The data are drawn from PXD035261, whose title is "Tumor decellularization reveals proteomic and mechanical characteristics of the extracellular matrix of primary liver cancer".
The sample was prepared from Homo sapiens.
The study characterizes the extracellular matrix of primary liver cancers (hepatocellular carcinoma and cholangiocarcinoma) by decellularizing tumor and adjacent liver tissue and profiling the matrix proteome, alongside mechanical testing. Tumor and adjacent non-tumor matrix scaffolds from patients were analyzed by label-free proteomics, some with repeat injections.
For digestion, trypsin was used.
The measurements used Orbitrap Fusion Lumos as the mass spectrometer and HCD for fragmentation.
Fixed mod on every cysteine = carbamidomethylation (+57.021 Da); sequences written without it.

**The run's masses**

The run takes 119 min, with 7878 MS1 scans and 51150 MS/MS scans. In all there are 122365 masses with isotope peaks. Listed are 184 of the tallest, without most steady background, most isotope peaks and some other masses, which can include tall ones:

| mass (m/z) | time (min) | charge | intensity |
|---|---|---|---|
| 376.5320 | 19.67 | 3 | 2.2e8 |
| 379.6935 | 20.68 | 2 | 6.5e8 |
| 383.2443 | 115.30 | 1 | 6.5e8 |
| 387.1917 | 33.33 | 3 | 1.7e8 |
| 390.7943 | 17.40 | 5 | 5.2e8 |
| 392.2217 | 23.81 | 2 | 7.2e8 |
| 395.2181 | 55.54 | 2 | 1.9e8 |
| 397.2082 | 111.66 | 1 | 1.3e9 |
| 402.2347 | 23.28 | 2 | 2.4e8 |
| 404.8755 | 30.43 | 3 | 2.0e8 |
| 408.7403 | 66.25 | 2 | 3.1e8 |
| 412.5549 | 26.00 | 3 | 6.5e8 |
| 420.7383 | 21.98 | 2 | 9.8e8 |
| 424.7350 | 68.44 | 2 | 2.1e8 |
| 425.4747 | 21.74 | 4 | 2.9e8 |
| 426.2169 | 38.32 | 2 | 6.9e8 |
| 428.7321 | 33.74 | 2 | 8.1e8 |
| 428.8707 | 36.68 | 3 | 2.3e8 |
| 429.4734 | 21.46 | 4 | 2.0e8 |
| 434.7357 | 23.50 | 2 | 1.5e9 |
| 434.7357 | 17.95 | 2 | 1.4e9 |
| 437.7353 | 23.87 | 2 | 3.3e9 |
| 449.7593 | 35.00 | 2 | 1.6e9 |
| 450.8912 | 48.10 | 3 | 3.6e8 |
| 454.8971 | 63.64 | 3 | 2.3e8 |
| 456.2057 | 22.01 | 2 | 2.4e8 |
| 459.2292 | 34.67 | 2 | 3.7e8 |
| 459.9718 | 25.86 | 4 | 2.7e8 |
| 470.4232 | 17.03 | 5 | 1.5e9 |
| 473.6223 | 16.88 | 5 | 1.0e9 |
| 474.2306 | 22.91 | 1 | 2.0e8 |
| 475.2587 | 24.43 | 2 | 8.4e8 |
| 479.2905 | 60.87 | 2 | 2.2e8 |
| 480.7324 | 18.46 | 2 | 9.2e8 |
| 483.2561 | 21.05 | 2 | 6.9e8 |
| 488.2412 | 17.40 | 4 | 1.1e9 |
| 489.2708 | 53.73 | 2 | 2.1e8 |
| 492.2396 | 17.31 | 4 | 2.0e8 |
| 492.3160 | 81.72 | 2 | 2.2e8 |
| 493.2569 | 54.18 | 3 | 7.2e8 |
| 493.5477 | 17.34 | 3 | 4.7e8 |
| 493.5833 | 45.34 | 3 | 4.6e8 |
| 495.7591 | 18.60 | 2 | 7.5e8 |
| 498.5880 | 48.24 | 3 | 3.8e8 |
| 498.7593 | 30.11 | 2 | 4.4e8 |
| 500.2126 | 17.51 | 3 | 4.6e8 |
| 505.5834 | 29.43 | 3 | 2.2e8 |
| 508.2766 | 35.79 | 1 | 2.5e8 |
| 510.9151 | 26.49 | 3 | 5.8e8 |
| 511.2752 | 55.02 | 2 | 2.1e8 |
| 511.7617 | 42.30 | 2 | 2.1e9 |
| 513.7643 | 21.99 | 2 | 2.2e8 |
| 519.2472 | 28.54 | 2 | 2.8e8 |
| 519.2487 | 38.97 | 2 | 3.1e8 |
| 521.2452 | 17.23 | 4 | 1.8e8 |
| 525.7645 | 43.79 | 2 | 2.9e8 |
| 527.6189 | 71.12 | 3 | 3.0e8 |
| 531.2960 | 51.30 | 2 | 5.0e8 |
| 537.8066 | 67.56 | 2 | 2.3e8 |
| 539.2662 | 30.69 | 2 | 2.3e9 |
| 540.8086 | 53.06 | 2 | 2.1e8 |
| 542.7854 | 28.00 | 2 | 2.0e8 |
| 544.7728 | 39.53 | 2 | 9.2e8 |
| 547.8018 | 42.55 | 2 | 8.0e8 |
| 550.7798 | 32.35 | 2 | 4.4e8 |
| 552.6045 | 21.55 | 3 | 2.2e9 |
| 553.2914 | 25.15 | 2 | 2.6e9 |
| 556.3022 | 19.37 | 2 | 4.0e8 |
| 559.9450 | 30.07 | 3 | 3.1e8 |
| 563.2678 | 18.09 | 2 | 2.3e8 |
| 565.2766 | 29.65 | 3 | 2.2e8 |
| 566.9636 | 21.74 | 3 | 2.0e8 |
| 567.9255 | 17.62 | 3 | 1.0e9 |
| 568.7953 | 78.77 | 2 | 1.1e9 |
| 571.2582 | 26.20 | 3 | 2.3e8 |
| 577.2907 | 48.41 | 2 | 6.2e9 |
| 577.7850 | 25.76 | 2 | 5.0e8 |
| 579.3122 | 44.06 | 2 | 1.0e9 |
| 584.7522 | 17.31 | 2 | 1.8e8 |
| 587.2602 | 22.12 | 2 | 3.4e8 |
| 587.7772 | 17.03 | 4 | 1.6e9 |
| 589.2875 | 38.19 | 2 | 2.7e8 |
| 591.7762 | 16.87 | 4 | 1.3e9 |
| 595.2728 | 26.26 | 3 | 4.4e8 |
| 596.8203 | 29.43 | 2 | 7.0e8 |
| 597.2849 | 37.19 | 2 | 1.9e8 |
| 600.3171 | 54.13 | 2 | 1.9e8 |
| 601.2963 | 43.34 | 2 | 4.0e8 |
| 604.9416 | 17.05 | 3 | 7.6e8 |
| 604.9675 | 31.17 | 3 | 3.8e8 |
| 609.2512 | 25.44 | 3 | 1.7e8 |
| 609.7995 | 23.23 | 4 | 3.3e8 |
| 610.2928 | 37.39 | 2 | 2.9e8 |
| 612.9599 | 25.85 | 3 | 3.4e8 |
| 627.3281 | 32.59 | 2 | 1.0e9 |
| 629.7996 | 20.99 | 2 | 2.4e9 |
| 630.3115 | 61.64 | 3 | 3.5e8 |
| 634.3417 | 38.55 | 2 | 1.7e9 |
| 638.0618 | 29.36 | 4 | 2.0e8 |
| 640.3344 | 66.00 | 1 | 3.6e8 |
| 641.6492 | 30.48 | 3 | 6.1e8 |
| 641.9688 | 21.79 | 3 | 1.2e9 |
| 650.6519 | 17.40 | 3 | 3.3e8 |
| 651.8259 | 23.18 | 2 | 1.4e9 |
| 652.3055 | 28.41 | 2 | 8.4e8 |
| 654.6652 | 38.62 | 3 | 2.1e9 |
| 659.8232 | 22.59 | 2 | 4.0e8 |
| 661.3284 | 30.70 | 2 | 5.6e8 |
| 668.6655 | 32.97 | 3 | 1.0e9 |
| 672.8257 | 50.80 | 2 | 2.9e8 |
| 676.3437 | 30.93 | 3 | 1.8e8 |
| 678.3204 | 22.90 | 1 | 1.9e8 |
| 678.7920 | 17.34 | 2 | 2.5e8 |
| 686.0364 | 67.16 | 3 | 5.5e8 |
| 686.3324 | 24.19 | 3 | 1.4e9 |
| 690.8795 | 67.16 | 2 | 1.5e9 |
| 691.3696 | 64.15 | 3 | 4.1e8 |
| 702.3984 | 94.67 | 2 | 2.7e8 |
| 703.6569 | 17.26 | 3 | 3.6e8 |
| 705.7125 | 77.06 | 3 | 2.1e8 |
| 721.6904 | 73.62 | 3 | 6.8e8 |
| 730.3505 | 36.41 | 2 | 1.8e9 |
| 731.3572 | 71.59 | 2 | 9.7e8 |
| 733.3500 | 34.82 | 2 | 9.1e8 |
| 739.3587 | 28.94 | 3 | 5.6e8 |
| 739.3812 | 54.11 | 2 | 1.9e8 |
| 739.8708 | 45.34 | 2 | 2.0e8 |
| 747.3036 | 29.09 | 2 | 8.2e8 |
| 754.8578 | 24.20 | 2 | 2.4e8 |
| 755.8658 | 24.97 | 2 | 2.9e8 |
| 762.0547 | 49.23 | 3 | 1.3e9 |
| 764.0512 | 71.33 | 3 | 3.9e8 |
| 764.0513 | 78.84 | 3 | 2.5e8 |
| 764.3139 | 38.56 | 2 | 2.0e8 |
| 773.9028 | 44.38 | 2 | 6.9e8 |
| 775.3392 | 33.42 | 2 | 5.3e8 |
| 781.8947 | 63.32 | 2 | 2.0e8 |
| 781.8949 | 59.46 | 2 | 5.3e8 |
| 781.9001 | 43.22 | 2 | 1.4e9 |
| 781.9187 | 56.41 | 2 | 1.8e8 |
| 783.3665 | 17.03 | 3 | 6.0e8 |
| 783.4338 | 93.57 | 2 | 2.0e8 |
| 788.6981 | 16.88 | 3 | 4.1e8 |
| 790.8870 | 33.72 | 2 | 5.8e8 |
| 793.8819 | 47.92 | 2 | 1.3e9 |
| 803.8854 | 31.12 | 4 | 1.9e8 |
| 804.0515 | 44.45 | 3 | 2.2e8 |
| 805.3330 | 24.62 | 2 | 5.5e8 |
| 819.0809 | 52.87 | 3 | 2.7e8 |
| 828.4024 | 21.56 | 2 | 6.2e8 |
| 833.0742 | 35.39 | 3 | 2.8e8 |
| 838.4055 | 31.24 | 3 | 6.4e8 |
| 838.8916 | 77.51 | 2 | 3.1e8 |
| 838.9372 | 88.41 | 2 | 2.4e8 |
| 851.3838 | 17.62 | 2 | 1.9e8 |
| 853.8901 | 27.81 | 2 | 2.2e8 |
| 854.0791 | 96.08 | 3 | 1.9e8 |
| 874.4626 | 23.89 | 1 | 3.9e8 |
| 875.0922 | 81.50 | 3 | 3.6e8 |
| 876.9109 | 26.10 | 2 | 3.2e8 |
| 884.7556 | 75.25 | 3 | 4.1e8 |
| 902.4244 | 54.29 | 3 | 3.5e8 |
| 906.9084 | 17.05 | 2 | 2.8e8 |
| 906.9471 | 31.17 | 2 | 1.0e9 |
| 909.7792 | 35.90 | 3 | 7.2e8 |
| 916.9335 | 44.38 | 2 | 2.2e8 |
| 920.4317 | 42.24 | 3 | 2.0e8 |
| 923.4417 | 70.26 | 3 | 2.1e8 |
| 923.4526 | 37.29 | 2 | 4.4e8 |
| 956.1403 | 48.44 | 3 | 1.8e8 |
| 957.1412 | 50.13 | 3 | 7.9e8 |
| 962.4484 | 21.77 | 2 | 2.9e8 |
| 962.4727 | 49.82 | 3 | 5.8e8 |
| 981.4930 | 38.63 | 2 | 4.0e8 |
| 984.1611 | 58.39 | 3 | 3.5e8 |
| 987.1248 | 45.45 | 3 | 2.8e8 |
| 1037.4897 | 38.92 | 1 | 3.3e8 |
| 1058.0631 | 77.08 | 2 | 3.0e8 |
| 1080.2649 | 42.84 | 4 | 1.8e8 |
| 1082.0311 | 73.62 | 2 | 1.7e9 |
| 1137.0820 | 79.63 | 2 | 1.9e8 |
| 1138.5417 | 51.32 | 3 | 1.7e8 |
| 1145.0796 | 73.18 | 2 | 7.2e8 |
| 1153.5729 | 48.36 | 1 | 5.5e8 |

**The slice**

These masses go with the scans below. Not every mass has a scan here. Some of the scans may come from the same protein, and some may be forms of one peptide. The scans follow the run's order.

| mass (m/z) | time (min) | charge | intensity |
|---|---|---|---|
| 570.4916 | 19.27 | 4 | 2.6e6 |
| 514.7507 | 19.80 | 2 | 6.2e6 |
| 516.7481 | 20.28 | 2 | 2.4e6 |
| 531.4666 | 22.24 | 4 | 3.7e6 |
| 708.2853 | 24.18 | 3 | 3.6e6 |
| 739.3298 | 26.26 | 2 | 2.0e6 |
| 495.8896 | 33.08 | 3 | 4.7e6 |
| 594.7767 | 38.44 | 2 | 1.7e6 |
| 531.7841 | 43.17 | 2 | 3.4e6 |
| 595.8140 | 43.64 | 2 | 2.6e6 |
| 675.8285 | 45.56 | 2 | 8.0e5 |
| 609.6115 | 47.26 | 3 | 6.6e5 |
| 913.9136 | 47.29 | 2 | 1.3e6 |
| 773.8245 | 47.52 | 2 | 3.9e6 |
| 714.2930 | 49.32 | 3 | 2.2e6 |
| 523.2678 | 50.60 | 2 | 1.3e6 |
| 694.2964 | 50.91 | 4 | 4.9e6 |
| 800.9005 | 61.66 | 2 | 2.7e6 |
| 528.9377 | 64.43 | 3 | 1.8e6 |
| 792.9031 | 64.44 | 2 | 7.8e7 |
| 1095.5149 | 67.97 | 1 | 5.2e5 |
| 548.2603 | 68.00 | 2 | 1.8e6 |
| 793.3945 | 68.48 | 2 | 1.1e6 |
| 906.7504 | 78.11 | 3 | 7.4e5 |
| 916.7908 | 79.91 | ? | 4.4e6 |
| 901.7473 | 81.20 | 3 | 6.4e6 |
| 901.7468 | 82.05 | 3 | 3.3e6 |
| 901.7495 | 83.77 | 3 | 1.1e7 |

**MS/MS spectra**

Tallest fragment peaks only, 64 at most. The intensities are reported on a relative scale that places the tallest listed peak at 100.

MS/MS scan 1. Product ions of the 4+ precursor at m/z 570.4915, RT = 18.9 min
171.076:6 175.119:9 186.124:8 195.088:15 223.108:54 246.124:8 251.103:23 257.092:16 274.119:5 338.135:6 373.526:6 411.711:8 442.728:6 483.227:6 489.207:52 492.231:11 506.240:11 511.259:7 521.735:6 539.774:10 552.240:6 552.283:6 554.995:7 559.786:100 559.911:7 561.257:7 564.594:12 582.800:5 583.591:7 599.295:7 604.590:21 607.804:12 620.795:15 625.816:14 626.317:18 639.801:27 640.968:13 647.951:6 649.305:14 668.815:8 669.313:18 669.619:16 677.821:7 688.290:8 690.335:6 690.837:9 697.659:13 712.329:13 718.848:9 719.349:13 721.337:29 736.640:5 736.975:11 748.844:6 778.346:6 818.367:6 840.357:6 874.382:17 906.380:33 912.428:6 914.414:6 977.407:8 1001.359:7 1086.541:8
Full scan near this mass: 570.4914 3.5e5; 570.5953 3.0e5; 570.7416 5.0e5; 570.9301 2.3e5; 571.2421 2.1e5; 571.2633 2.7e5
Marked peaks: 559.786 y9(2+) | 906.380 y14(2+) | 639.801 y10(2+) | 604.590 y14(3+) | 874.382 y14-CH4SO(2+) | 736.975 y17(3+) M+1 | 175.119 y1 | 246.124 a2 | 411.711 y6(2+) | 1001.359 b8 | 511.259 y8(2+) | 373.526 y9(3+) | 736.640 y17(3+) | 274.119 b2
Ranked matches: {"AW(ox)GHPCEM(ox)CPAQPHPCRR": "less likely, 25%", "AW(ox)GHP(ox)CEMCPAQPHPCRR": "less likely, 10%", "something unlisted": "more likely than not, 65%"}

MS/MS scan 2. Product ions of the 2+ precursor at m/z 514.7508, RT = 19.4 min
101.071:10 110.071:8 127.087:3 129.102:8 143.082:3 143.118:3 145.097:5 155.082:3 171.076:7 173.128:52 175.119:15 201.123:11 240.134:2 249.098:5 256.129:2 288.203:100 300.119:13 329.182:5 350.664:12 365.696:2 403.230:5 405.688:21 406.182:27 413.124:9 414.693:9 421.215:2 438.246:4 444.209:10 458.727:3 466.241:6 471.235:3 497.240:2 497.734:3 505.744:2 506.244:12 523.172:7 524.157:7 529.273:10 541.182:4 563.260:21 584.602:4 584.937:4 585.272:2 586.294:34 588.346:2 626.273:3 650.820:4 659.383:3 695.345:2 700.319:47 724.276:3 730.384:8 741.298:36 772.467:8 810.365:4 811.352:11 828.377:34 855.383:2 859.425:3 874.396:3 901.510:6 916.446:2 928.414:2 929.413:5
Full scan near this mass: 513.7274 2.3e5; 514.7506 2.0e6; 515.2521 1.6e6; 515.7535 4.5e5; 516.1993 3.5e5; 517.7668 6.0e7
Marked peaks: 288.203 y2 | 173.128 a2 | 700.319 y5 | 741.298 b6 | 828.377 y6 | 406.182 y6-NH3(2+) | 563.260 y4 | 175.119 y1 | 350.664 y5(2+) | 201.123 b2 | 811.352 y6-NH3 | 101.071 Imm-Q | 413.124 int(HCN(deam)) | 414.693 y6(2+) | 110.071 Imm-H | 466.241 b4 | 329.182 b3 | 403.230 y3 | 541.182 int(QHCN(deam)) | 438.246 a4 | 471.235 y7(2+) | 724.276 b6-NH3 | 626.273 b5 | 505.744 parent-H2O(2+)
Ranked matches: {"SIQHCN(deam)IR": "almost certain, 99%"}

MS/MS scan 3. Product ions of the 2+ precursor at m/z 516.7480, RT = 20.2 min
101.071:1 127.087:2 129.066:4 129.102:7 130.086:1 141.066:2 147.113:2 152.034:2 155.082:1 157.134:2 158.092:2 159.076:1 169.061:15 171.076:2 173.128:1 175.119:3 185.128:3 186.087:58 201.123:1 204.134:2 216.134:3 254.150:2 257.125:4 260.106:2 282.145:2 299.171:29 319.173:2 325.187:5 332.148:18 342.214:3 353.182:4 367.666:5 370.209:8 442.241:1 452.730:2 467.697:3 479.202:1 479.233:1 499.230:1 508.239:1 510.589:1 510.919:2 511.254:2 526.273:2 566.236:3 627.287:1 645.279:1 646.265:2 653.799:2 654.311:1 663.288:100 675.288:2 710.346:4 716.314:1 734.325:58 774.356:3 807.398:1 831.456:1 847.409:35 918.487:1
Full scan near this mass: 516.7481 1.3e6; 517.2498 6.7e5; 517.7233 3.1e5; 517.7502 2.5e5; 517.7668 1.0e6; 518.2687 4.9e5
Marked peaks: 663.288 y6 | 734.325 y7 | 186.087 b2 | 847.409 y8 | 299.171 b3 | 332.148 y6(2+) | 169.061 b2-NH3 | 370.209 b4 | 367.666 y7(2+) | 353.182 b4-NH3 | 175.119 y1 | 342.214 a4 | 566.236 y5 | 185.128 int(IA) | 282.145 b3-NH3 | 157.134 int(IA-CO) | 646.265 y6-NH3 | 319.173 y3 | 158.092 a2 | 101.071 Imm-Q | 645.279 y6-H2O | 479.233 y9-H2O(2+) | 508.239 parent-NH3(2+) | 716.314 y7-H2O | 479.202 y4
Ranked matches: {"GQIAPSCGSR": "almost certain, 99%"}

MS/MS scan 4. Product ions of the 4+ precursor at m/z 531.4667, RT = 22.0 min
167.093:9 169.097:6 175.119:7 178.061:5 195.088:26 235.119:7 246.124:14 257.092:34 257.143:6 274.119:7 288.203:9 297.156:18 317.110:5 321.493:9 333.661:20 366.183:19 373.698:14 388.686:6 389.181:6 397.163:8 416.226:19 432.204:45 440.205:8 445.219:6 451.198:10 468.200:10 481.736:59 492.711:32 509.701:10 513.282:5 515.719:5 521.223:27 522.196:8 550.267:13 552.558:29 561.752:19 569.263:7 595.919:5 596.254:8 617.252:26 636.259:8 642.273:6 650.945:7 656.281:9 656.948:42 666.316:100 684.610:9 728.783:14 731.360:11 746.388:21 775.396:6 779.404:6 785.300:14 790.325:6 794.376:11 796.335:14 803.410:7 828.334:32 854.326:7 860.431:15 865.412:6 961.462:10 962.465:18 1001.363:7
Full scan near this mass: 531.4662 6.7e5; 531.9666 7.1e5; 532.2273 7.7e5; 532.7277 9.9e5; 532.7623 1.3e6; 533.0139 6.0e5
Marked peaks: 666.316 y5 | 481.736 y8(2+) | 432.204 y3 | 828.334 y13(2+) | 552.558 y13(3+) | 195.088 int(GH) | 617.252 y15(3+) | 333.661 y5(2+) | 561.752 y9(2+) | 297.156 int(PAQ) | 962.465 y8 | 796.335 y13-CH4SO(2+) | 246.124 a2 | 794.376 y6 | 468.200 b4 | 321.493 y8(3+) | 167.093 int(GH-CO) | 684.610 y16(3+) | 397.163 int(W(ox)GH) | 440.205 a4 | 854.326 b7 | 569.263 y4 | 175.119 y1 | 274.119 b2 | 1001.363 b8 | 235.119 int(HP) | 865.412 y7 | 389.181 y6-NH3(2+) | 169.097 int(PA)
Ranked matches: {"AW(ox)GHPCEM(ox)CPAQPHPCR": "more likely than not, 70%", "something unlisted": "less likely, 30%"}

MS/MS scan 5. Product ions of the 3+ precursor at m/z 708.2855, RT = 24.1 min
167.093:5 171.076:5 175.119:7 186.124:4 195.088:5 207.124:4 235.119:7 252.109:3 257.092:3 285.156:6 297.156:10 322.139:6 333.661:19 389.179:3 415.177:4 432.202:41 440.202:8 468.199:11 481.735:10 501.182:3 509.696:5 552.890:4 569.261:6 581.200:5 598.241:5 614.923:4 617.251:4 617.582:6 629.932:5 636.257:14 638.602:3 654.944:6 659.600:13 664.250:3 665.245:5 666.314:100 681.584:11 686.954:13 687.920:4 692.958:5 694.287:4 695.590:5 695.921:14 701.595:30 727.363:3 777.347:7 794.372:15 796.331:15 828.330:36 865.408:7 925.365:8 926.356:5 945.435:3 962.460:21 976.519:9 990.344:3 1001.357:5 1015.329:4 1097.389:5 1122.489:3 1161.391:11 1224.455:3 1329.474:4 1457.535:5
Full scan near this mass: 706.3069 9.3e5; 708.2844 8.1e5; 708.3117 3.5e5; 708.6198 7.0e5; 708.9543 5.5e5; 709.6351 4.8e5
Marked peaks: 666.314 y5 | 432.202 y3 | 828.330 y13(2+) | 962.460 y8 | 333.661 y5(2+) | 796.331 y13-CH4SO(2+) | 794.372 y6 | 686.954 parent-CH4SO(3+) | 1161.391 b9 | 468.199 b4 | 297.156 int(PAQ) | 481.735 y8(2+) | 925.365 y15(2+) | 440.202 a4 | 235.119 int(HP) | 777.347 y6-NH3 | 865.408 y7 | 175.119 y1 | 569.261 y4 | 617.582 y15(3+) M+1 | 1457.535 b12 | 167.093 int(GH-CO) | 1001.357 b8 | 581.200 b9(2+) | 1097.389 b9-CH4SO | 195.088 int(GH) | 598.241 y14(3+) | 665.245 b11(2+) | 617.251 y15(3+) | 1329.474 b11 | 207.124 int(HP-CO) | 415.177 y3-NH3 | 1122.489 y9 | 501.182 b8(2+) | 389.179 y6-NH3(2+) | 945.435 y8-NH3
Ranked matches: {"AW(ox)GHPCEM(ox)CPAQPHPCR": "about even, 60%", "AW(ox)GHP(ox)CEMCPAQPHPCR": "less likely, 10%", "something unlisted": "less likely, 30%"}

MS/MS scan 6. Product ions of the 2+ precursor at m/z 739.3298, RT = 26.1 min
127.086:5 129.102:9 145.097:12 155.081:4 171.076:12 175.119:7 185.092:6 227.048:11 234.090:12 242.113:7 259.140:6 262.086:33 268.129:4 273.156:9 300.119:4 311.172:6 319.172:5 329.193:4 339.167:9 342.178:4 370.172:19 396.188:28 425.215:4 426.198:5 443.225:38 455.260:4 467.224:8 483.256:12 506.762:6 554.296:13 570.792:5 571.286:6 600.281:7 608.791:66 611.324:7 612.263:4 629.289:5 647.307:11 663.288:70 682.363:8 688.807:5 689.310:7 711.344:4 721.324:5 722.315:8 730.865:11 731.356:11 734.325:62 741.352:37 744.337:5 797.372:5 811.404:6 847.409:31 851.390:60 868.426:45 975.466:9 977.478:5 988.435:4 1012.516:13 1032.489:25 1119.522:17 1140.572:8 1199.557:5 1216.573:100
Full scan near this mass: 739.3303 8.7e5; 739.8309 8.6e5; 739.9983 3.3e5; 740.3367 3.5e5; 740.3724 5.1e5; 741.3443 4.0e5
Compared with scan 3, this peptide measures about 445.16 Da heavier. Recurring here: scan 3's y1, y3, y6, y7 and y8. Moved by the same mass: scan 3's b3 to 744.337 (b7 here).
Marked peaks: 1216.573 y12 | 663.288 y6 | 608.791 y12(2+) | 734.325 y7 | 262.086 b2 | 847.409 y8 | 1032.489 y10 | 370.172 int(PSGQ) | 1119.522 y11 | 554.296 int(PSGQIA) | 234.090 a2 | 483.256 int(PSGQI) | 975.466 y9 | 175.119 y1 | 600.281 y12-NH3(2+) | 242.113 int(PSG) | 689.310 y13(2+) M+1 | 185.092 int(PS) | 688.807 y13(2+) | 744.337 b7 | 1199.557 y12-NH3 | 319.172 y3
Ranked matches: {"TCPSGQIAPSCGSR": "almost certain, 99%"}

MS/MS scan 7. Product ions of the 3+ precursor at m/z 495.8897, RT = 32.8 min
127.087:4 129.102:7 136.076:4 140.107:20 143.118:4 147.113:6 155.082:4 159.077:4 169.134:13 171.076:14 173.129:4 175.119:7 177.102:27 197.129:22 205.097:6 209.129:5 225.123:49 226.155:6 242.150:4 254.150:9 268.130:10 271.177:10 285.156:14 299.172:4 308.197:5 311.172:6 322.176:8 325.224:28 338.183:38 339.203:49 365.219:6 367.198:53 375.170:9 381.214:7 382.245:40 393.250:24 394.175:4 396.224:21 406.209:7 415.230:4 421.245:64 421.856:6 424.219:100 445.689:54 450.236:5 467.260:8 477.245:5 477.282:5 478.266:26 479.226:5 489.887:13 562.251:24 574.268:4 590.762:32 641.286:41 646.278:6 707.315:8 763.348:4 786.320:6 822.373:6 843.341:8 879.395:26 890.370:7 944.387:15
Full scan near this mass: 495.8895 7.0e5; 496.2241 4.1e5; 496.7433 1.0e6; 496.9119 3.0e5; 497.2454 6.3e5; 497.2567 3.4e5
Marked peaks: 641.286 y10(2+) | 338.183 y2 | 590.762 y9(2+) | 177.102 a2 | 562.251 y8(2+) | 489.887 parent-H2O(3+) | 175.119 y1 | 205.097 b2 | 394.175 y9(3+) | 136.076 Imm-Y
Ranked matches: {"GFTGPQCERDYR": "more likely than not, 80%", "something unlisted": "less likely, 20%"}

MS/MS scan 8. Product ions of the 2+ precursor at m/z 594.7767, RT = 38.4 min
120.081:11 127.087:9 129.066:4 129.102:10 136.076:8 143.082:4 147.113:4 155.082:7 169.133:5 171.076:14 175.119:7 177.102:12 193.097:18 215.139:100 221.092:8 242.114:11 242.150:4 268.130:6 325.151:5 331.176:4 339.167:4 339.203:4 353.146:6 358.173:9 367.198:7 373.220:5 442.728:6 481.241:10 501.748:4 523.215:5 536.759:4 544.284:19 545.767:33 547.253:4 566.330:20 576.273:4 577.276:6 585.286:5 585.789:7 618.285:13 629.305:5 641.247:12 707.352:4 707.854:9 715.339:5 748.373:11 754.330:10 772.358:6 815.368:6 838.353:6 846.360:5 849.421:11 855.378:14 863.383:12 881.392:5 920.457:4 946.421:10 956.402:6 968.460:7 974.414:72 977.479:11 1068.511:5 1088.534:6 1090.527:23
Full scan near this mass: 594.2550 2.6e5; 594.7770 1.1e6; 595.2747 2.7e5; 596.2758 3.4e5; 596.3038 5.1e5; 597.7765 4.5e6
Marked peaks: 215.139 y2 | 974.414 b9 | 193.097 a2 | 855.378 y8 | 946.421 a9 | 221.092 b2 | 136.076 Imm-Y | 968.460 y9 | 838.353 y8-NH3 | 956.402 b9-H2O | 629.305 b6 | 846.360 b8
Ranked matches: {"GYIGTHCGQPV": "almost certain, 98%"}

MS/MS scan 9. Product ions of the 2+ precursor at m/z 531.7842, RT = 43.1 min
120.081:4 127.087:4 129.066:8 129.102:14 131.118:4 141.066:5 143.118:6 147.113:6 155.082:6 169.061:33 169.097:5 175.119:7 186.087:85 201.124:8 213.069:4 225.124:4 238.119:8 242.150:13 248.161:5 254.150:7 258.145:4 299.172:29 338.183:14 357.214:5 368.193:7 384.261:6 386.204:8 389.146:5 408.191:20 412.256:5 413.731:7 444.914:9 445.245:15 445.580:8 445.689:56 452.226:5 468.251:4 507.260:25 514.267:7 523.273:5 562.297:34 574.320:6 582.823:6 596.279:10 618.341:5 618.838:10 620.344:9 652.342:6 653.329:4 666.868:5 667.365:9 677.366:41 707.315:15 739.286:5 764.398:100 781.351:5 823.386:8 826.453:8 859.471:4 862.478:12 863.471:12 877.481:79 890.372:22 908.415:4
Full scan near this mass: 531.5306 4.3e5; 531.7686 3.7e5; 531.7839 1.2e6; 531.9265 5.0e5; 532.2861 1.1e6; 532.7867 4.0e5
Marked peaks: 764.398 y7 | 186.087 b2 | 877.481 y8 | 677.366 y6 | 169.061 b2-NH3 | 299.172 b3 | 507.260 y4 | 408.191 y3 | 129.102 y1-H2O | 242.150 int(QL) | 620.344 y5 | 386.204 b4 | 201.124 int(LS) | 368.193 b4-H2O | 147.113 y1 | 523.273 parent-NH3(2+) | 248.161 y2 | 357.214 int(SGIV) | 859.471 y8-H2O | 258.145 int(LSG)
Ranked matches: {"GQLSGIVCTK": "almost certain, 99%"}

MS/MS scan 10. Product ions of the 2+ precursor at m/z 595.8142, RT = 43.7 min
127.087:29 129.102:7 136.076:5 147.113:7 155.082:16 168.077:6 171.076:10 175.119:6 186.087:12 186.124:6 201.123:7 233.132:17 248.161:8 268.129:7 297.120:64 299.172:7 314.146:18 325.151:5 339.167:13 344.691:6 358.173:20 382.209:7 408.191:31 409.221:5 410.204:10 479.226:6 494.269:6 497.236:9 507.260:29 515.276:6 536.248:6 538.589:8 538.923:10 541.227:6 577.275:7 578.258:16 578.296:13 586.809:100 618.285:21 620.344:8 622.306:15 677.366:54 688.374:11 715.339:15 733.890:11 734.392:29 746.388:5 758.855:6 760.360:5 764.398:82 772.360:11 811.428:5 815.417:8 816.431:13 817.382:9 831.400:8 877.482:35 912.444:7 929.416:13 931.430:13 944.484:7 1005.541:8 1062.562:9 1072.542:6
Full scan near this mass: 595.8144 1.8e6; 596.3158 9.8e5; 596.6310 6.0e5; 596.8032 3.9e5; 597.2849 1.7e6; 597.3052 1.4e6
Against scan 9, this peptide measures about 128.06 Da heavier. Shared peaks include scan 9's y1, y2, y3, y4, y5, y6, y7 and y8. Shifted by that mass: that scan's b2 to 314.146 (b3 here).
Marked peaks: 586.809 parent-H2O(2+) | 764.398 y7 | 297.120 b3-NH3 | 677.366 y6 | 877.482 y8 | 408.191 y3 | 507.260 y4 | 314.146 b3 | 186.087 b2 | 410.204 b4-NH3 | 497.236 b5-NH3 | 1062.562 y10 | 620.344 y5 | 248.161 y2 | 1005.541 y9 | 129.102 y1-H2O | 299.172 int(GQL) | 147.113 y1 | 201.123 int(LS) | 494.269 y9-H2O(2+) | 168.077 b2-H2O | 409.221 b4-H2O | 746.388 y7-H2O
Ranked matches: {"QGQLSGIVCTK": "almost certain, 99%"}

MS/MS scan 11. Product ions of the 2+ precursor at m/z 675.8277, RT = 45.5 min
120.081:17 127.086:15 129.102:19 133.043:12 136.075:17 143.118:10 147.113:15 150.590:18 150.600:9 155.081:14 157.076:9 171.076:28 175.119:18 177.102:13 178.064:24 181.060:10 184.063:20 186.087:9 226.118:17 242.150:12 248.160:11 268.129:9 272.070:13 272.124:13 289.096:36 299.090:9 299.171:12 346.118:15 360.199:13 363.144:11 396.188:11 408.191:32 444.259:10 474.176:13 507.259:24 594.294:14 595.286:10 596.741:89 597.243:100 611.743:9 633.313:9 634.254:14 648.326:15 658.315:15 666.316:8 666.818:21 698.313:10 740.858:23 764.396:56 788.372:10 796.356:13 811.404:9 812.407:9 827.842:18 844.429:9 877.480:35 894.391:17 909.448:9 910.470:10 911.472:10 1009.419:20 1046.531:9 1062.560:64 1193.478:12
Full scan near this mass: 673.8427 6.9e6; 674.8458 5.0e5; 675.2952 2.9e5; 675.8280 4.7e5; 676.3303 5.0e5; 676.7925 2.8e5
Relative to scan 10, the neutral mass is about 160.03 Da heavier. Shared peaks include that scan's y1, y2, y3, y4, y7, y8 and y10. Shifted by that mass: scan 10's b2 to 346.118 (b3 here), b3 to 474.176 (b4 here).
Marked peaks: 1062.560 y10 | 764.396 y7 | 289.096 b2 | 877.480 y8 | 408.191 y3 | 507.259 y4 | 666.818 parent-H2O(2+) | 129.102 y1-H2O | 346.118 b3 | 147.113 y1 | 272.070 b2-NH3 | 474.176 b4 | 133.043 a1 | 299.171 int(GQL) | 248.160 y2
Ranked matches: {"CQGQLSGIVCTK": "almost certain, 99%"}

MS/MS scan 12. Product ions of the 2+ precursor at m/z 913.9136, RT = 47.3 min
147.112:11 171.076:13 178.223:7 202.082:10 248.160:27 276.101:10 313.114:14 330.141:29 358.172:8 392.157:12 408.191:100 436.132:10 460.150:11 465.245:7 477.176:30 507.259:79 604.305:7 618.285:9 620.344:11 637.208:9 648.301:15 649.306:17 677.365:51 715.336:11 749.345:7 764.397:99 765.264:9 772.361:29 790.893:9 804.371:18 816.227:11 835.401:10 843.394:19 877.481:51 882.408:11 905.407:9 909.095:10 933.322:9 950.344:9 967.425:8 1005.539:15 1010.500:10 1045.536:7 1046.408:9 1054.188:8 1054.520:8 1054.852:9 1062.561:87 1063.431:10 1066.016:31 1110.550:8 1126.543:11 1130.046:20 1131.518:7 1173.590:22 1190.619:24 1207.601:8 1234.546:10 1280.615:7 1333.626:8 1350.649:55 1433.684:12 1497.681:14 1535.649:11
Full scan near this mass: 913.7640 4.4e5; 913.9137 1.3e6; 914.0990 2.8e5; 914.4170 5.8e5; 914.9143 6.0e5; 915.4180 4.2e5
Compared with scan 11, this peptide measures about 476.17 Da heavier. Recurring here: that scan's y1, y2, y3, y4, y7, y8 and y10. Moved by the same mass: that scan's b2 to 765.264 (b6 here), b4 to 950.344 (b8 here).
Marked peaks: 408.191 y3 | 764.397 y7 | 1062.561 y10 | 507.259 y4 | 1350.649 y12 | 877.481 y8 | 677.365 y6 | 477.176 b4 | 330.141 b3 | 248.160 y2 | 1190.619 y11 | 1173.590 y11-NH3 | 804.371 y14-H2O(2+) | 1005.539 y9 | 1497.681 y13 | 313.114 b3-NH3 | 1433.684 y13-CH4SO | 460.150 b4-NH3 | 620.344 y5 | 147.112 y1 | 436.132 int(QM(ox)C) | 1063.431 b9 | 276.101 int(QM(ox)) | 202.082 b2 | 905.407 parent-NH3(2+) | 765.264 b6 | 950.344 b8 | 933.322 b8-NH3 | 637.208 b5 | 1046.408 b9-NH3 | 1333.626 y12-NH3 | 749.345 y13(2+) | 1045.536 y10-NH3
Ranked matches: {"SNQM(ox)CQGQLSGIVCTK": "almost certain, 99%"}

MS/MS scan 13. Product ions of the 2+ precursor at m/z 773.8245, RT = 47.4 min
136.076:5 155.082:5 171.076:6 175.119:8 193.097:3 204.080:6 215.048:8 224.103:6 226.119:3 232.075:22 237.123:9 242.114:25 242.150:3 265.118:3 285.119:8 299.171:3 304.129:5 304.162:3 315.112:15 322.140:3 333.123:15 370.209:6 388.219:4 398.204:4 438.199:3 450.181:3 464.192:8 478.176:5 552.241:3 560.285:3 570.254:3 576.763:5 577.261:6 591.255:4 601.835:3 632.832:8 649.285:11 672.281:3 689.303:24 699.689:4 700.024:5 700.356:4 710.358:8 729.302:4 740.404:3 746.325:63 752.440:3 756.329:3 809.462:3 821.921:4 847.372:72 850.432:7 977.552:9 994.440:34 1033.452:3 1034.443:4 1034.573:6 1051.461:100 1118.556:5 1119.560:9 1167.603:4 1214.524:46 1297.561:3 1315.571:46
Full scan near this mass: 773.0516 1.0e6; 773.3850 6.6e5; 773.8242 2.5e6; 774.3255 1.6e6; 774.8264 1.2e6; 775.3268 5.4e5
Marked peaks: 1051.461 y9 | 847.372 y7 | 746.325 y6 | 1214.524 y10 | 1315.571 y11 | 994.440 y8 | 689.303 y5 | 232.075 b2 | 333.123 b3 | 315.112 b3-H2O | 649.285 y11-H2O(2+) | 237.123 int(TY-CO) | 175.119 y1 | 464.192 y3 | 204.080 a2 | 478.176 b4-H2O | 136.076 Imm-Y | 155.082 int(GP) | 304.129 int(TYG-H2O) | 1034.443 y9-NH3 | 729.302 y6-NH3 | 672.281 y5-NH3 | 226.119 int(PQ) | 322.140 int(TYG) | 1033.452 y9-H2O | 304.162 y2 | 265.118 int(TY) | 1297.561 y11-H2O
Ranked matches: {"ACTYGFTGPQCER": "almost certain, 99%"}

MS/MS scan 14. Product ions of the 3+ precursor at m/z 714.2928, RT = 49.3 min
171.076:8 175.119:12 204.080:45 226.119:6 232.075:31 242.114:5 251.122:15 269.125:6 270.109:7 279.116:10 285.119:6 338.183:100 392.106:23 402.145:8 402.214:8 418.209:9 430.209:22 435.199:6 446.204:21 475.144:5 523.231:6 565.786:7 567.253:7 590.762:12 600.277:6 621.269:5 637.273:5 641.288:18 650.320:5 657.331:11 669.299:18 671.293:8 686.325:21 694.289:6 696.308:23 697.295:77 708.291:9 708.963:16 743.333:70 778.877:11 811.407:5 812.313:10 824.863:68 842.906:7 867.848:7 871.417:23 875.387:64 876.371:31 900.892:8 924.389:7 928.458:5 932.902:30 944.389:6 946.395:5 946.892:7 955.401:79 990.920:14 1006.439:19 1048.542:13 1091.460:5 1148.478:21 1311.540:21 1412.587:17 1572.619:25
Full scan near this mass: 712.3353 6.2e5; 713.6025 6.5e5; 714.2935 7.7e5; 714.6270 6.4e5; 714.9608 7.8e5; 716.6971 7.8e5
Marked peaks: 338.183 y2 | 955.401 y15(2+) | 743.333 y12(2+) | 824.863 y13(2+) | 875.387 y14(2+) | 204.080 a2 | 232.075 b2 | 392.106 b3 | 641.288 y10(2+) | 990.920 y16(2+) | 175.119 y1 | 590.762 y9(2+) | 708.291 parent-H2O(3+) | 671.293 int(PQCER) | 946.892 y15-NH3(2+) | 226.119 int(PQ) | 435.199 y3-H2O | 475.144 b4-H2O | 637.273 y15(3+) | 946.395 y15-H2O(2+)
Ranked matches: {"CACTYGFTGPQCERDYR": "almost certain, 99%"}

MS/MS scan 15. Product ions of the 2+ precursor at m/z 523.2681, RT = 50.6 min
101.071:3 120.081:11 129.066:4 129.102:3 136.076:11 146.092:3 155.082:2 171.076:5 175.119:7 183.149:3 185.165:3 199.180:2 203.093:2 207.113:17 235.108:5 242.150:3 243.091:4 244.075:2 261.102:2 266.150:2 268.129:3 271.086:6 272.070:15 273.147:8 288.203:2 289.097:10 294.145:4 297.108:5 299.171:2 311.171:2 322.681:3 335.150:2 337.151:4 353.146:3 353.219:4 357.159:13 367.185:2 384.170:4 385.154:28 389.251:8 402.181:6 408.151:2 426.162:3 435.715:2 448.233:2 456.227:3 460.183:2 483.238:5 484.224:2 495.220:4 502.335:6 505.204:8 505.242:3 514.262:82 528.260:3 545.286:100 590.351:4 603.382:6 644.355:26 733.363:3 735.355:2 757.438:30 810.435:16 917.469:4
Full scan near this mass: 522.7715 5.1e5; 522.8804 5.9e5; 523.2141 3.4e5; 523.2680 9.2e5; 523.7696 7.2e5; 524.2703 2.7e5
Marked peaks: 545.286 y4 | 514.262 parent-H2O(2+) | 757.438 y6 | 385.154 b3-NH3 | 644.355 y5 | 272.070 b2-NH3 | 289.097 b2 | 273.147 y4(2+) | 175.119 y1 | 402.181 b3 | 271.086 b2-H2O | 483.238 b4-H2O | 384.170 b3-H2O | 917.469 y7 | 322.681 y5(2+) | 528.260 y4-NH3 | 101.071 a1 | 484.224 b4-NH3 | 448.233 y3 | 261.102 a2 | 335.150 y2
Ranked matches: {"QCIVPICR": "almost certain, 99%"}

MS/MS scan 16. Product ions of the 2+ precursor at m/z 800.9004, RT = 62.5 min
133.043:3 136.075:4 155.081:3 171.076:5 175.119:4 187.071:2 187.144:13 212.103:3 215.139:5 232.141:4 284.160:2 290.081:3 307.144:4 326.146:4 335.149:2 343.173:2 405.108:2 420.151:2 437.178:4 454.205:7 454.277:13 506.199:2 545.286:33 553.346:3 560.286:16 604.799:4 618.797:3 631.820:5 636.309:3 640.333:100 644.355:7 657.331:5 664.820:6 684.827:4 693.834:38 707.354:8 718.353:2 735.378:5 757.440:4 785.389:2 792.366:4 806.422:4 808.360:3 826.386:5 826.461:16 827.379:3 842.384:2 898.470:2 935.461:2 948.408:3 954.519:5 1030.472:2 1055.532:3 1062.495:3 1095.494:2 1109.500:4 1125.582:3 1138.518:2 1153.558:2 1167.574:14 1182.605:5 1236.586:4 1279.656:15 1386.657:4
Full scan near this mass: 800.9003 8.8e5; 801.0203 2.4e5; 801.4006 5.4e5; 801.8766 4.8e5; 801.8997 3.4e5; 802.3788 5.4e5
Against scan 15, the neutral mass is about 555.26 Da heavier. Shared peaks include scan 15's y1, y2, y4, y5 and y6.
Marked peaks: 693.834 y12(2+) | 545.286 y4 | 187.144 a2 | 644.355 y5 | 215.139 b2 | 175.119 y1 | 757.440 y6 | 1386.657 y12 | 133.043 Imm-C(cam) | 284.160 int(LP(ox)G) | 1153.558 b11 | 335.149 y2
Ranked matches: {"TLP(ox)GGNQCIVPICR": "more likely than not, 70%", "something unlisted": "less likely, 30%"}

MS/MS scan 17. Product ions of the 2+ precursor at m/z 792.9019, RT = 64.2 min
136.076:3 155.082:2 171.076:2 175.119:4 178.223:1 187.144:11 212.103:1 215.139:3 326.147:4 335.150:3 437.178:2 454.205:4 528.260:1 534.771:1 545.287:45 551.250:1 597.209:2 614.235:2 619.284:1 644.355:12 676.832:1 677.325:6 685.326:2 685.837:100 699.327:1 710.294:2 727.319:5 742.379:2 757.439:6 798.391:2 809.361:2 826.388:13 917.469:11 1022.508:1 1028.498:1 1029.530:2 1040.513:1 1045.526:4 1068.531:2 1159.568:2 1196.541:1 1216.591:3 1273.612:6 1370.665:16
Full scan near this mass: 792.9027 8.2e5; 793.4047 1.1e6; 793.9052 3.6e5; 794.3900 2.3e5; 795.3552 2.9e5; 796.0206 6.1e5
Against scan 15, this peptide measures about 539.27 Da heavier. Shared peaks include scan 15's y1, y2, y4, y5, y6 and y7.
Marked peaks: 685.837 y12(2+) | 545.287 y4 | 1370.665 y12 | 644.355 y5 | 917.469 y7 | 187.144 a2 | 757.439 y6 | 677.325 y12-NH3(2+) | 1273.612 y11 | 1045.526 y8 | 454.205 int(PGGNQ) | 326.147 int(PGGN) | 175.119 y1 | 1216.591 y10 | 335.150 y2 | 215.139 b2 | 1159.568 y9 | 614.235 int(PGGNQC) | 155.082 int(PG) | 742.379 y13(2+) | 1028.498 y8-NH3 | 212.103 int(PGG) | 1022.508 b10-H2O | 528.260 y4-NH3 | 1040.513 b10
Ranked matches: {"TLPGGNQCIVPICR": "almost certain, 99%"}

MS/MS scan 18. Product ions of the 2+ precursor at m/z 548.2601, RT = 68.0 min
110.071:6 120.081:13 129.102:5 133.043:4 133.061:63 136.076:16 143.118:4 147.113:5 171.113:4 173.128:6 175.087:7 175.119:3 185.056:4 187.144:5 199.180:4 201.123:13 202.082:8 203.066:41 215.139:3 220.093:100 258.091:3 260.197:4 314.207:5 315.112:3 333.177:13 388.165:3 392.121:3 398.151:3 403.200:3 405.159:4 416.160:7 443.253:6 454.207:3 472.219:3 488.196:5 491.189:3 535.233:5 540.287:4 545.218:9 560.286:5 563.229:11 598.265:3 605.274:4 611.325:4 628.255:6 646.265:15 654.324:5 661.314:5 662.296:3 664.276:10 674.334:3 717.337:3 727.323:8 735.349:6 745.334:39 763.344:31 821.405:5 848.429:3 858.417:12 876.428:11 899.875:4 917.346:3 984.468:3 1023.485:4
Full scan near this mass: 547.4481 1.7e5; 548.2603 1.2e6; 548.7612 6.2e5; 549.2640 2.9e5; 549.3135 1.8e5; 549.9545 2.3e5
Marked peaks: 220.093 y2 | 133.061 y1 | 203.066 y2-NH3 | 745.334 b7-H2O | 763.344 b7 | 646.265 b6-H2O | 201.123 int(TV) | 120.081 Imm-F | 333.177 y3 | 858.417 b8-H2O | 876.428 b8 | 563.229 b5 | 664.276 b6 | 545.218 b5-H2O | 202.082 y2-H2O | 416.160 b4 | 173.128 int(TV-CO) | 735.349 a7 | 314.207 int(TVI) | 535.233 a5 | 405.159 int(PCF) | 605.274 int(PCFTV) | 133.043 Imm-C(cam) | 388.165 a4 | 258.091 int(PC) | 848.429 a8 | 398.151 b4-H2O | 315.112 int(GPC)
Ranked matches: {"TGPCFTVISN": "almost certain, 99%"}

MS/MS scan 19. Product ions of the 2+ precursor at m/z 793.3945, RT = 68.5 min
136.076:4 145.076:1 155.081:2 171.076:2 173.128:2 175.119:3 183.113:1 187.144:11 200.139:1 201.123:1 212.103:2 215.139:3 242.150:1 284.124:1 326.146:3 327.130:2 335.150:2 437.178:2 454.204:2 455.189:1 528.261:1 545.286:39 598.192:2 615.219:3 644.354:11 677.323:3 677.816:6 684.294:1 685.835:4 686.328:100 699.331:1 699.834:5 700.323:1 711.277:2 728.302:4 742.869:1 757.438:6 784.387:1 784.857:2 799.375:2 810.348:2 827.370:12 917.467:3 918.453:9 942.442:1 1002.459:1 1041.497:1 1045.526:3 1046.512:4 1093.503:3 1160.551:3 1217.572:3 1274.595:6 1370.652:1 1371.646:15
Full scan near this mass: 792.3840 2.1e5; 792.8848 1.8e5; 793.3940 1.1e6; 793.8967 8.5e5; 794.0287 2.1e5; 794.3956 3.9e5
Against scan 17, the neutral mass is about 0.99 Da heavier. The peaks in common include scan 17's b2, y1, y2, y4, y5, y6 and y7. Moved by the same mass: scan 17's b10 to 1041.497, y8 to 1046.512, y9 to 1160.551, y10 to 1217.572, y11 to 1274.595.
Marked peaks: 686.328 y12(2+) | 545.286 y4 | 1371.646 y12 | 187.144 a2 | 644.354 y5 | 1274.595 y11 | 677.816 y12-NH3(2+) | 757.438 y6 | 1046.512 y8 | 917.467 y7 | 175.119 y1 | 326.146 int(PGGN) | 1217.572 y10 | 215.139 b2 | 1160.551 y9 | 615.219 int(PGGNQ(deam)C) | 155.081 int(PG) | 212.103 int(PGG) | 335.150 y2 | 528.261 y4-NH3 | 455.189 int(PGGNQ(deam)) | 1041.497 b10 | 742.869 y13(2+) | 942.442 b9 | 784.387 parent-H2O(2+)
Ranked matches: {"TLPGGNQ(deam)CIVPICR": "about even, 55%", "TLPGGN(deam)QCIVPICR": "about even, 45%"}

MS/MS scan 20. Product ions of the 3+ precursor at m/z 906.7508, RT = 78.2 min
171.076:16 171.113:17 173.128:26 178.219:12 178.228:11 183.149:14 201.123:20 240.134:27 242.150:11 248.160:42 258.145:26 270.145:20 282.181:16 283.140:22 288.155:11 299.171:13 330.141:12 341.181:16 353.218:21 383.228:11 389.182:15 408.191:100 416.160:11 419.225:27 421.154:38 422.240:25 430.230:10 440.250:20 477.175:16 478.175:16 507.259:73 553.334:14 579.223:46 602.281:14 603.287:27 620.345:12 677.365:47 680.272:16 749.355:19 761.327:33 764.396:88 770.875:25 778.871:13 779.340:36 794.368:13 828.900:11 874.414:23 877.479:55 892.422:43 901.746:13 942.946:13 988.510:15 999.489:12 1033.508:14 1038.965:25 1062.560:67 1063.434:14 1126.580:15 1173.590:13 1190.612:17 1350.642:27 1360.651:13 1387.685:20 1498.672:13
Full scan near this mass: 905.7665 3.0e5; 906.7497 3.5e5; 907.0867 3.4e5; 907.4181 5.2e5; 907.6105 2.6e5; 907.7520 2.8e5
Marked peaks: 408.191 y3 | 764.396 y7 | 507.259 y4 | 1062.560 y10 | 877.479 y8 | 677.365 y6 | 579.223 b5 | 892.422 b8 | 248.160 y2 | 421.154 int(P(ox)CF) | 779.340 b7 | 761.327 b7-H2O | 1350.642 y12 | 240.134 int(LSG-H2O) | 258.145 int(LSG) | 173.128 int(TV-CO) | 874.414 b8-H2O | 201.123 int(TV) | 171.113 int(GI) | 1190.612 y11 | 680.272 b6 | 171.076 int(GP(ox)) | 478.175 int(GP(ox)CF) | 477.175 int(SNQM(ox)) | 988.510 y9-NH3 | 299.171 int(GQL) | 1173.590 y11-NH3 | 620.345 y5 | 330.141 int(SNQ) | 242.150 int(QL)
Ranked matches: {"TGP(ox)CFTVISNQM(ox)CQGQLSGIVCTK": "about even, 50%", "something unlisted": "about even, 50%"}

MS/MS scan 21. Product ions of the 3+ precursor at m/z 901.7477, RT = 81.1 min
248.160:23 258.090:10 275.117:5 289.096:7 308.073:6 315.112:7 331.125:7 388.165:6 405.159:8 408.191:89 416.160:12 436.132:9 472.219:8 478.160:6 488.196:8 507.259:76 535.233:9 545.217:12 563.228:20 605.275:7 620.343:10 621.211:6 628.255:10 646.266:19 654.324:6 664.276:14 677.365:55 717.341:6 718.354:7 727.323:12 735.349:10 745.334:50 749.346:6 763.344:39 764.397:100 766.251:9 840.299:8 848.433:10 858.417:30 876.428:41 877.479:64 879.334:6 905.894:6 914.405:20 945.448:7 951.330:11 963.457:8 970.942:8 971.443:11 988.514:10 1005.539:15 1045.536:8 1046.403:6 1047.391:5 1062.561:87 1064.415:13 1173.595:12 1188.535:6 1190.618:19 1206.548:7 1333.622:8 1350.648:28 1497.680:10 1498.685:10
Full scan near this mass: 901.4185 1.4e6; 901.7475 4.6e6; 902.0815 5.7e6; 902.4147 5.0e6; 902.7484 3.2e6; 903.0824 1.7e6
Relative to scan 12, this peptide measures about 876.41 Da heavier. Recurring here: that scan's y7, y8, y9, y10, y11, y12, y13 and y13(2+). Shifted by that mass: that scan's b3 to 1206.548 (b11 here).
Marked peaks: 764.397 y7 | 408.191 y3 | 1062.561 y10 | 507.259 y4 | 877.479 y8 | 677.365 y6 | 745.334 b7-H2O | 876.428 b8 | 763.344 b7 | 858.417 b8-H2O | 1350.648 y12 | 248.160 y2 | 914.405 y16(2+) | 563.228 b5 | 646.266 b6-H2O | 1190.618 y11 | 1005.539 y9 | 664.276 b6 | 416.160 b4 | 545.217 b5-H2O | 1173.595 y11-NH3 | 971.443 y17(2+) M+1 | 735.349 a7 | 988.514 y9-NH3 | 258.090 int(PC) | 1498.685 y13 M+1 | 620.343 y5 | 1497.680 y13 | 848.433 a8 | 535.233 a5 | 436.132 int(QM(ox)C) | 963.457 b9 | 970.942 y17(2+) | 1045.536 y10-NH3 | 405.159 int(PCF) | 1333.622 y12-NH3 | 718.354 int(PCFTVI) | 289.096 int(CQ) | 1206.548 b11 | 605.275 int(PCFTV) | 945.448 b9-H2O | 315.112 int(GPC) | 331.125 int(SN(deam)Q) | 308.073 int(M(ox)C) | 478.160 int(SN(deam)QM(ox)) | 749.346 y13(2+) | 1188.535 b11-H2O | 905.894 y16-NH3(2+) | 388.165 a4
Ranked matches: {"TGPCFTVISN(deam)QM(ox)CQGQLSGIVCTK": "about even, 55%", "TGPCFTVISNQ(deam)M(ox)CQGQLSGIVCTK": "about even, 40%"}

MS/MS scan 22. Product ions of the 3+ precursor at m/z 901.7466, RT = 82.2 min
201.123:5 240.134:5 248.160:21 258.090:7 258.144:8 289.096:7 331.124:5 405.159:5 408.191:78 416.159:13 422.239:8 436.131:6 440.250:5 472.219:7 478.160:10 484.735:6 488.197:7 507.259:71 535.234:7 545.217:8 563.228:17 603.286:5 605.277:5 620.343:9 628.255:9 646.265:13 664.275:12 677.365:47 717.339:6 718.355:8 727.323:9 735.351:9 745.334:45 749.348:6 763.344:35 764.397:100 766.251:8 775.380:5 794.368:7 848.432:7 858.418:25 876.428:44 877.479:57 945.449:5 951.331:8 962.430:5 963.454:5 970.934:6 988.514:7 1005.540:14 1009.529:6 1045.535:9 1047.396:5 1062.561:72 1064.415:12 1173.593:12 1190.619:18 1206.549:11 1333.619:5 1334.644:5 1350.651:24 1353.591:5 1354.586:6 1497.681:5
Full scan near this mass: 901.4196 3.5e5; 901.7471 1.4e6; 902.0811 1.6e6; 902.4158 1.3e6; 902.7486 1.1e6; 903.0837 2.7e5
Relative to scan 12, this peptide measures about 876.41 Da heavier. Recurring here: that scan's y7, y8, y9, y10, y11, y12, y13 and y13(2+). Moved by the same mass: that scan's b3 to 1206.549 (b11 here), b4 to 1353.591 (b12 here).
Marked peaks: 764.397 y7 | 408.191 y3 | 1062.561 y10 | 507.259 y4 | 877.479 y8 | 677.365 y6 | 745.334 b7-H2O | 876.428 b8 | 763.344 b7 | 858.418 b8-H2O | 1350.651 y12 | 248.160 y2 | 1190.619 y11 | 563.228 b5 | 1005.540 y9 | 646.265 b6-H2O | 416.159 b4 | 1173.593 y11-NH3 | 664.275 b6 | 1206.549 b11 | 478.160 int(SN(deam)QM(ox)) | 735.351 a7 | 1045.535 y10-NH3 | 620.343 y5 | 258.144 int(LSG) | 718.355 int(PCFTVI) | 545.217 b5-H2O | 988.514 y9-NH3 | 535.234 a5 | 258.090 int(PC) | 848.432 a8 | 289.096 int(CQ) | 749.348 y13(2+) | 436.131 int(QM(ox)C) | 1354.586 b12 M+1 | 405.159 int(PCF) | 1497.681 y13 | 331.124 int(SN(deam)Q) | 963.454 b9 | 240.134 int(LSG-H2O) | 605.277 int(PCFTV) | 1333.619 y12-NH3 | 1353.591 b12 | 201.123 int(TV) | 962.430 y17-NH3(2+) | 945.449 b9-H2O
Ranked matches: {"TGPCFTVISN(deam)QM(ox)CQGQLSGIVCTK": "more likely than not, 65%", "TGPCFTVISNQ(deam)M(ox)CQGQLSGIVCTK": "less likely, 35%"}

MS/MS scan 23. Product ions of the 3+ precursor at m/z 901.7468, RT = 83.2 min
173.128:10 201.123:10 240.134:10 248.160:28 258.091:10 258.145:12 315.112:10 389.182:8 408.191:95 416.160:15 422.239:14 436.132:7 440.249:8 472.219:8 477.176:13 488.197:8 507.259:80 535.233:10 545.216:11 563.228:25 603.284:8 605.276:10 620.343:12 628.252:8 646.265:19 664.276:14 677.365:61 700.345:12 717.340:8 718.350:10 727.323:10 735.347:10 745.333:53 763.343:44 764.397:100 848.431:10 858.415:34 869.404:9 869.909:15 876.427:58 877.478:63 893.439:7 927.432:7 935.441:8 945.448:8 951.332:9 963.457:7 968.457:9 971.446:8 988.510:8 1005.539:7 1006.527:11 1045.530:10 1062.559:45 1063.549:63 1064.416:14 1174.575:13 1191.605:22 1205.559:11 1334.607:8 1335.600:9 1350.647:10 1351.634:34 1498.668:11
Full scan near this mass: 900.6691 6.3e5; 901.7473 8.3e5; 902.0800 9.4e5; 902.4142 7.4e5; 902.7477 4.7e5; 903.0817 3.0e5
Compared with scan 12, the neutral mass is about 876.41 Da heavier. Recurring here: scan 12's y2, y3, y4, y5, y6, y7 and y8.
Marked peaks: 764.397 y7 | 408.191 y3 | 507.259 y4 | 1063.549 y10 | 877.478 y8 | 677.365 y6 | 876.427 b8 | 745.333 b7-H2O | 763.343 b7 | 858.415 b8-H2O | 1351.634 y12 | 248.160 y2 | 563.228 b5 | 1191.605 y11 | 646.265 b6-H2O | 416.160 b4 | 664.276 b6 | 1174.575 y11-NH3 | 477.176 int(SNQM(ox)) | 620.343 y5 | 258.145 int(LSG) | 1498.668 y13 | 545.216 b5-H2O | 1006.527 y9 | 1205.559 b11 | 240.134 int(LSG-H2O) | 848.431 a8 | 315.112 int(GPC) | 735.347 a7 | 173.128 int(TV-CO) | 201.123 int(TV) | 605.276 int(PCFTV) | 1045.530 y10-H2O | 258.091 int(PC) | 535.233 a5 | 988.510 y9-H2O | 945.448 b9-H2O | 963.457 b9 | 436.132 int(QM(ox)C)
Ranked matches: {"TGPCFTVISNQM(ox)CQGQ(deam)LSGIVCTK": "more likely than not, 75%", "TGPCFTVISNQM(ox)CQ(deam)GQLSGIVCTK": "less likely, 20%"}

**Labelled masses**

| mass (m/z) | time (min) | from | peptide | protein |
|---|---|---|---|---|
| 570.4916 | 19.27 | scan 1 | AW(ox)GHPCEM(ox)CPAQPHPCRR (only a guess) | FBN1, if the peptide is right |
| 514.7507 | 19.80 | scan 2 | SIQHCN(deam)IR | FBN1 |
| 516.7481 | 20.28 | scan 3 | GQIAPSCGSR | FBN1 |
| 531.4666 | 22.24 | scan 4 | AW(ox)GHPCEM(ox)CPAQPHPCR (uncertain) | FBN1, if the peptide is right |
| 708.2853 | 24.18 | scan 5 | AW(ox)GHPCEM(ox)CPAQPHPCR (uncertain) | FBN1, if the peptide is right |
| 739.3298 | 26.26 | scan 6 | TCPSGQIAPSCGSR | FBN1 |
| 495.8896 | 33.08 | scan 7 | GFTGPQCERDYR (uncertain) | FBN1 (or a close relative), if the peptide is right |
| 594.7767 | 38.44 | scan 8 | GYIGTHCGQPV | FBN1 |
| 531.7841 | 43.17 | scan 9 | GQLSGIVCTK | FBN1 |
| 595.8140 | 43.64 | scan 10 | QGQLSGIVCTK | FBN1 |
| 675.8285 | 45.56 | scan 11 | CQGQLSGIVCTK | FBN1 |
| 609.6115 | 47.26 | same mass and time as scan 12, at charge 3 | SNQM(ox)CQGQLSGIVCTK | FBN1 |
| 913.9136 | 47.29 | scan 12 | SNQM(ox)CQGQLSGIVCTK | FBN1 |
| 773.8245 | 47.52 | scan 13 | ACTYGFTGPQCER | FBN1 |
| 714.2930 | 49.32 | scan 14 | CACTYGFTGPQCERDYR | FBN1 |
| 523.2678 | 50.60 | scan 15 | QCIVPICR | FBN1 (or a close relative) |
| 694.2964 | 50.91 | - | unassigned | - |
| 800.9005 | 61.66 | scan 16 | TLP(ox)GGNQCIVPICR (uncertain) | FBN1 (or a close relative), if the peptide is right |
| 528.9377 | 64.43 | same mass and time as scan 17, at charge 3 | TLPGGNQCIVPICR | FBN1 (or a close relative) |
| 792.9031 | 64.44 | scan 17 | TLPGGNQCIVPICR | FBN1 (or a close relative) |
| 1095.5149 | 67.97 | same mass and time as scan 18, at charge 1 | TGPCFTVISN | FBN1 |
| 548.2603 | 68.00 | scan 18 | TGPCFTVISN | FBN1 |
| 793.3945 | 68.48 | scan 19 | TLPGGNQ(deam)CIVPICR (site uncertain) | FBN1 (or a close relative) |
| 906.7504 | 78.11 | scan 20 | TGP(ox)CFTVISNQM(ox)CQGQLSGIVCTK (only a guess) | FBN1, if the peptide is right |
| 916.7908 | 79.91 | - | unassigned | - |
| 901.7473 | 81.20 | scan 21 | TGPCFTVISN(deam)QM(ox)CQGQLSGIVCTK (site uncertain) | FBN1 |
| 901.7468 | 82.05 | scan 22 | TGPCFTVISN(deam)QM(ox)CQGQLSGIVCTK (site uncertain) | FBN1 |
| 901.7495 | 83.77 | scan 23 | TGPCFTVISNQM(ox)CQGQ(deam)LSGIVCTK (site uncertain) | FBN1 |

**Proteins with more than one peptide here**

- Scans 2, 3, 6, 8, 9, 10, 11, 12, 13, 14, 15, 17, 18, 19, 21, 22 and 23: 14 peptides of Fibrillin-1 (FBN1, P35555). These scans cover residues 73-86, 101-122, 139-149 and 166-206 of its 2871 residues. 2 of the peptides could also come from a close relative. Scans 1, 4, 5, 7, 16 and 20 may belong here too.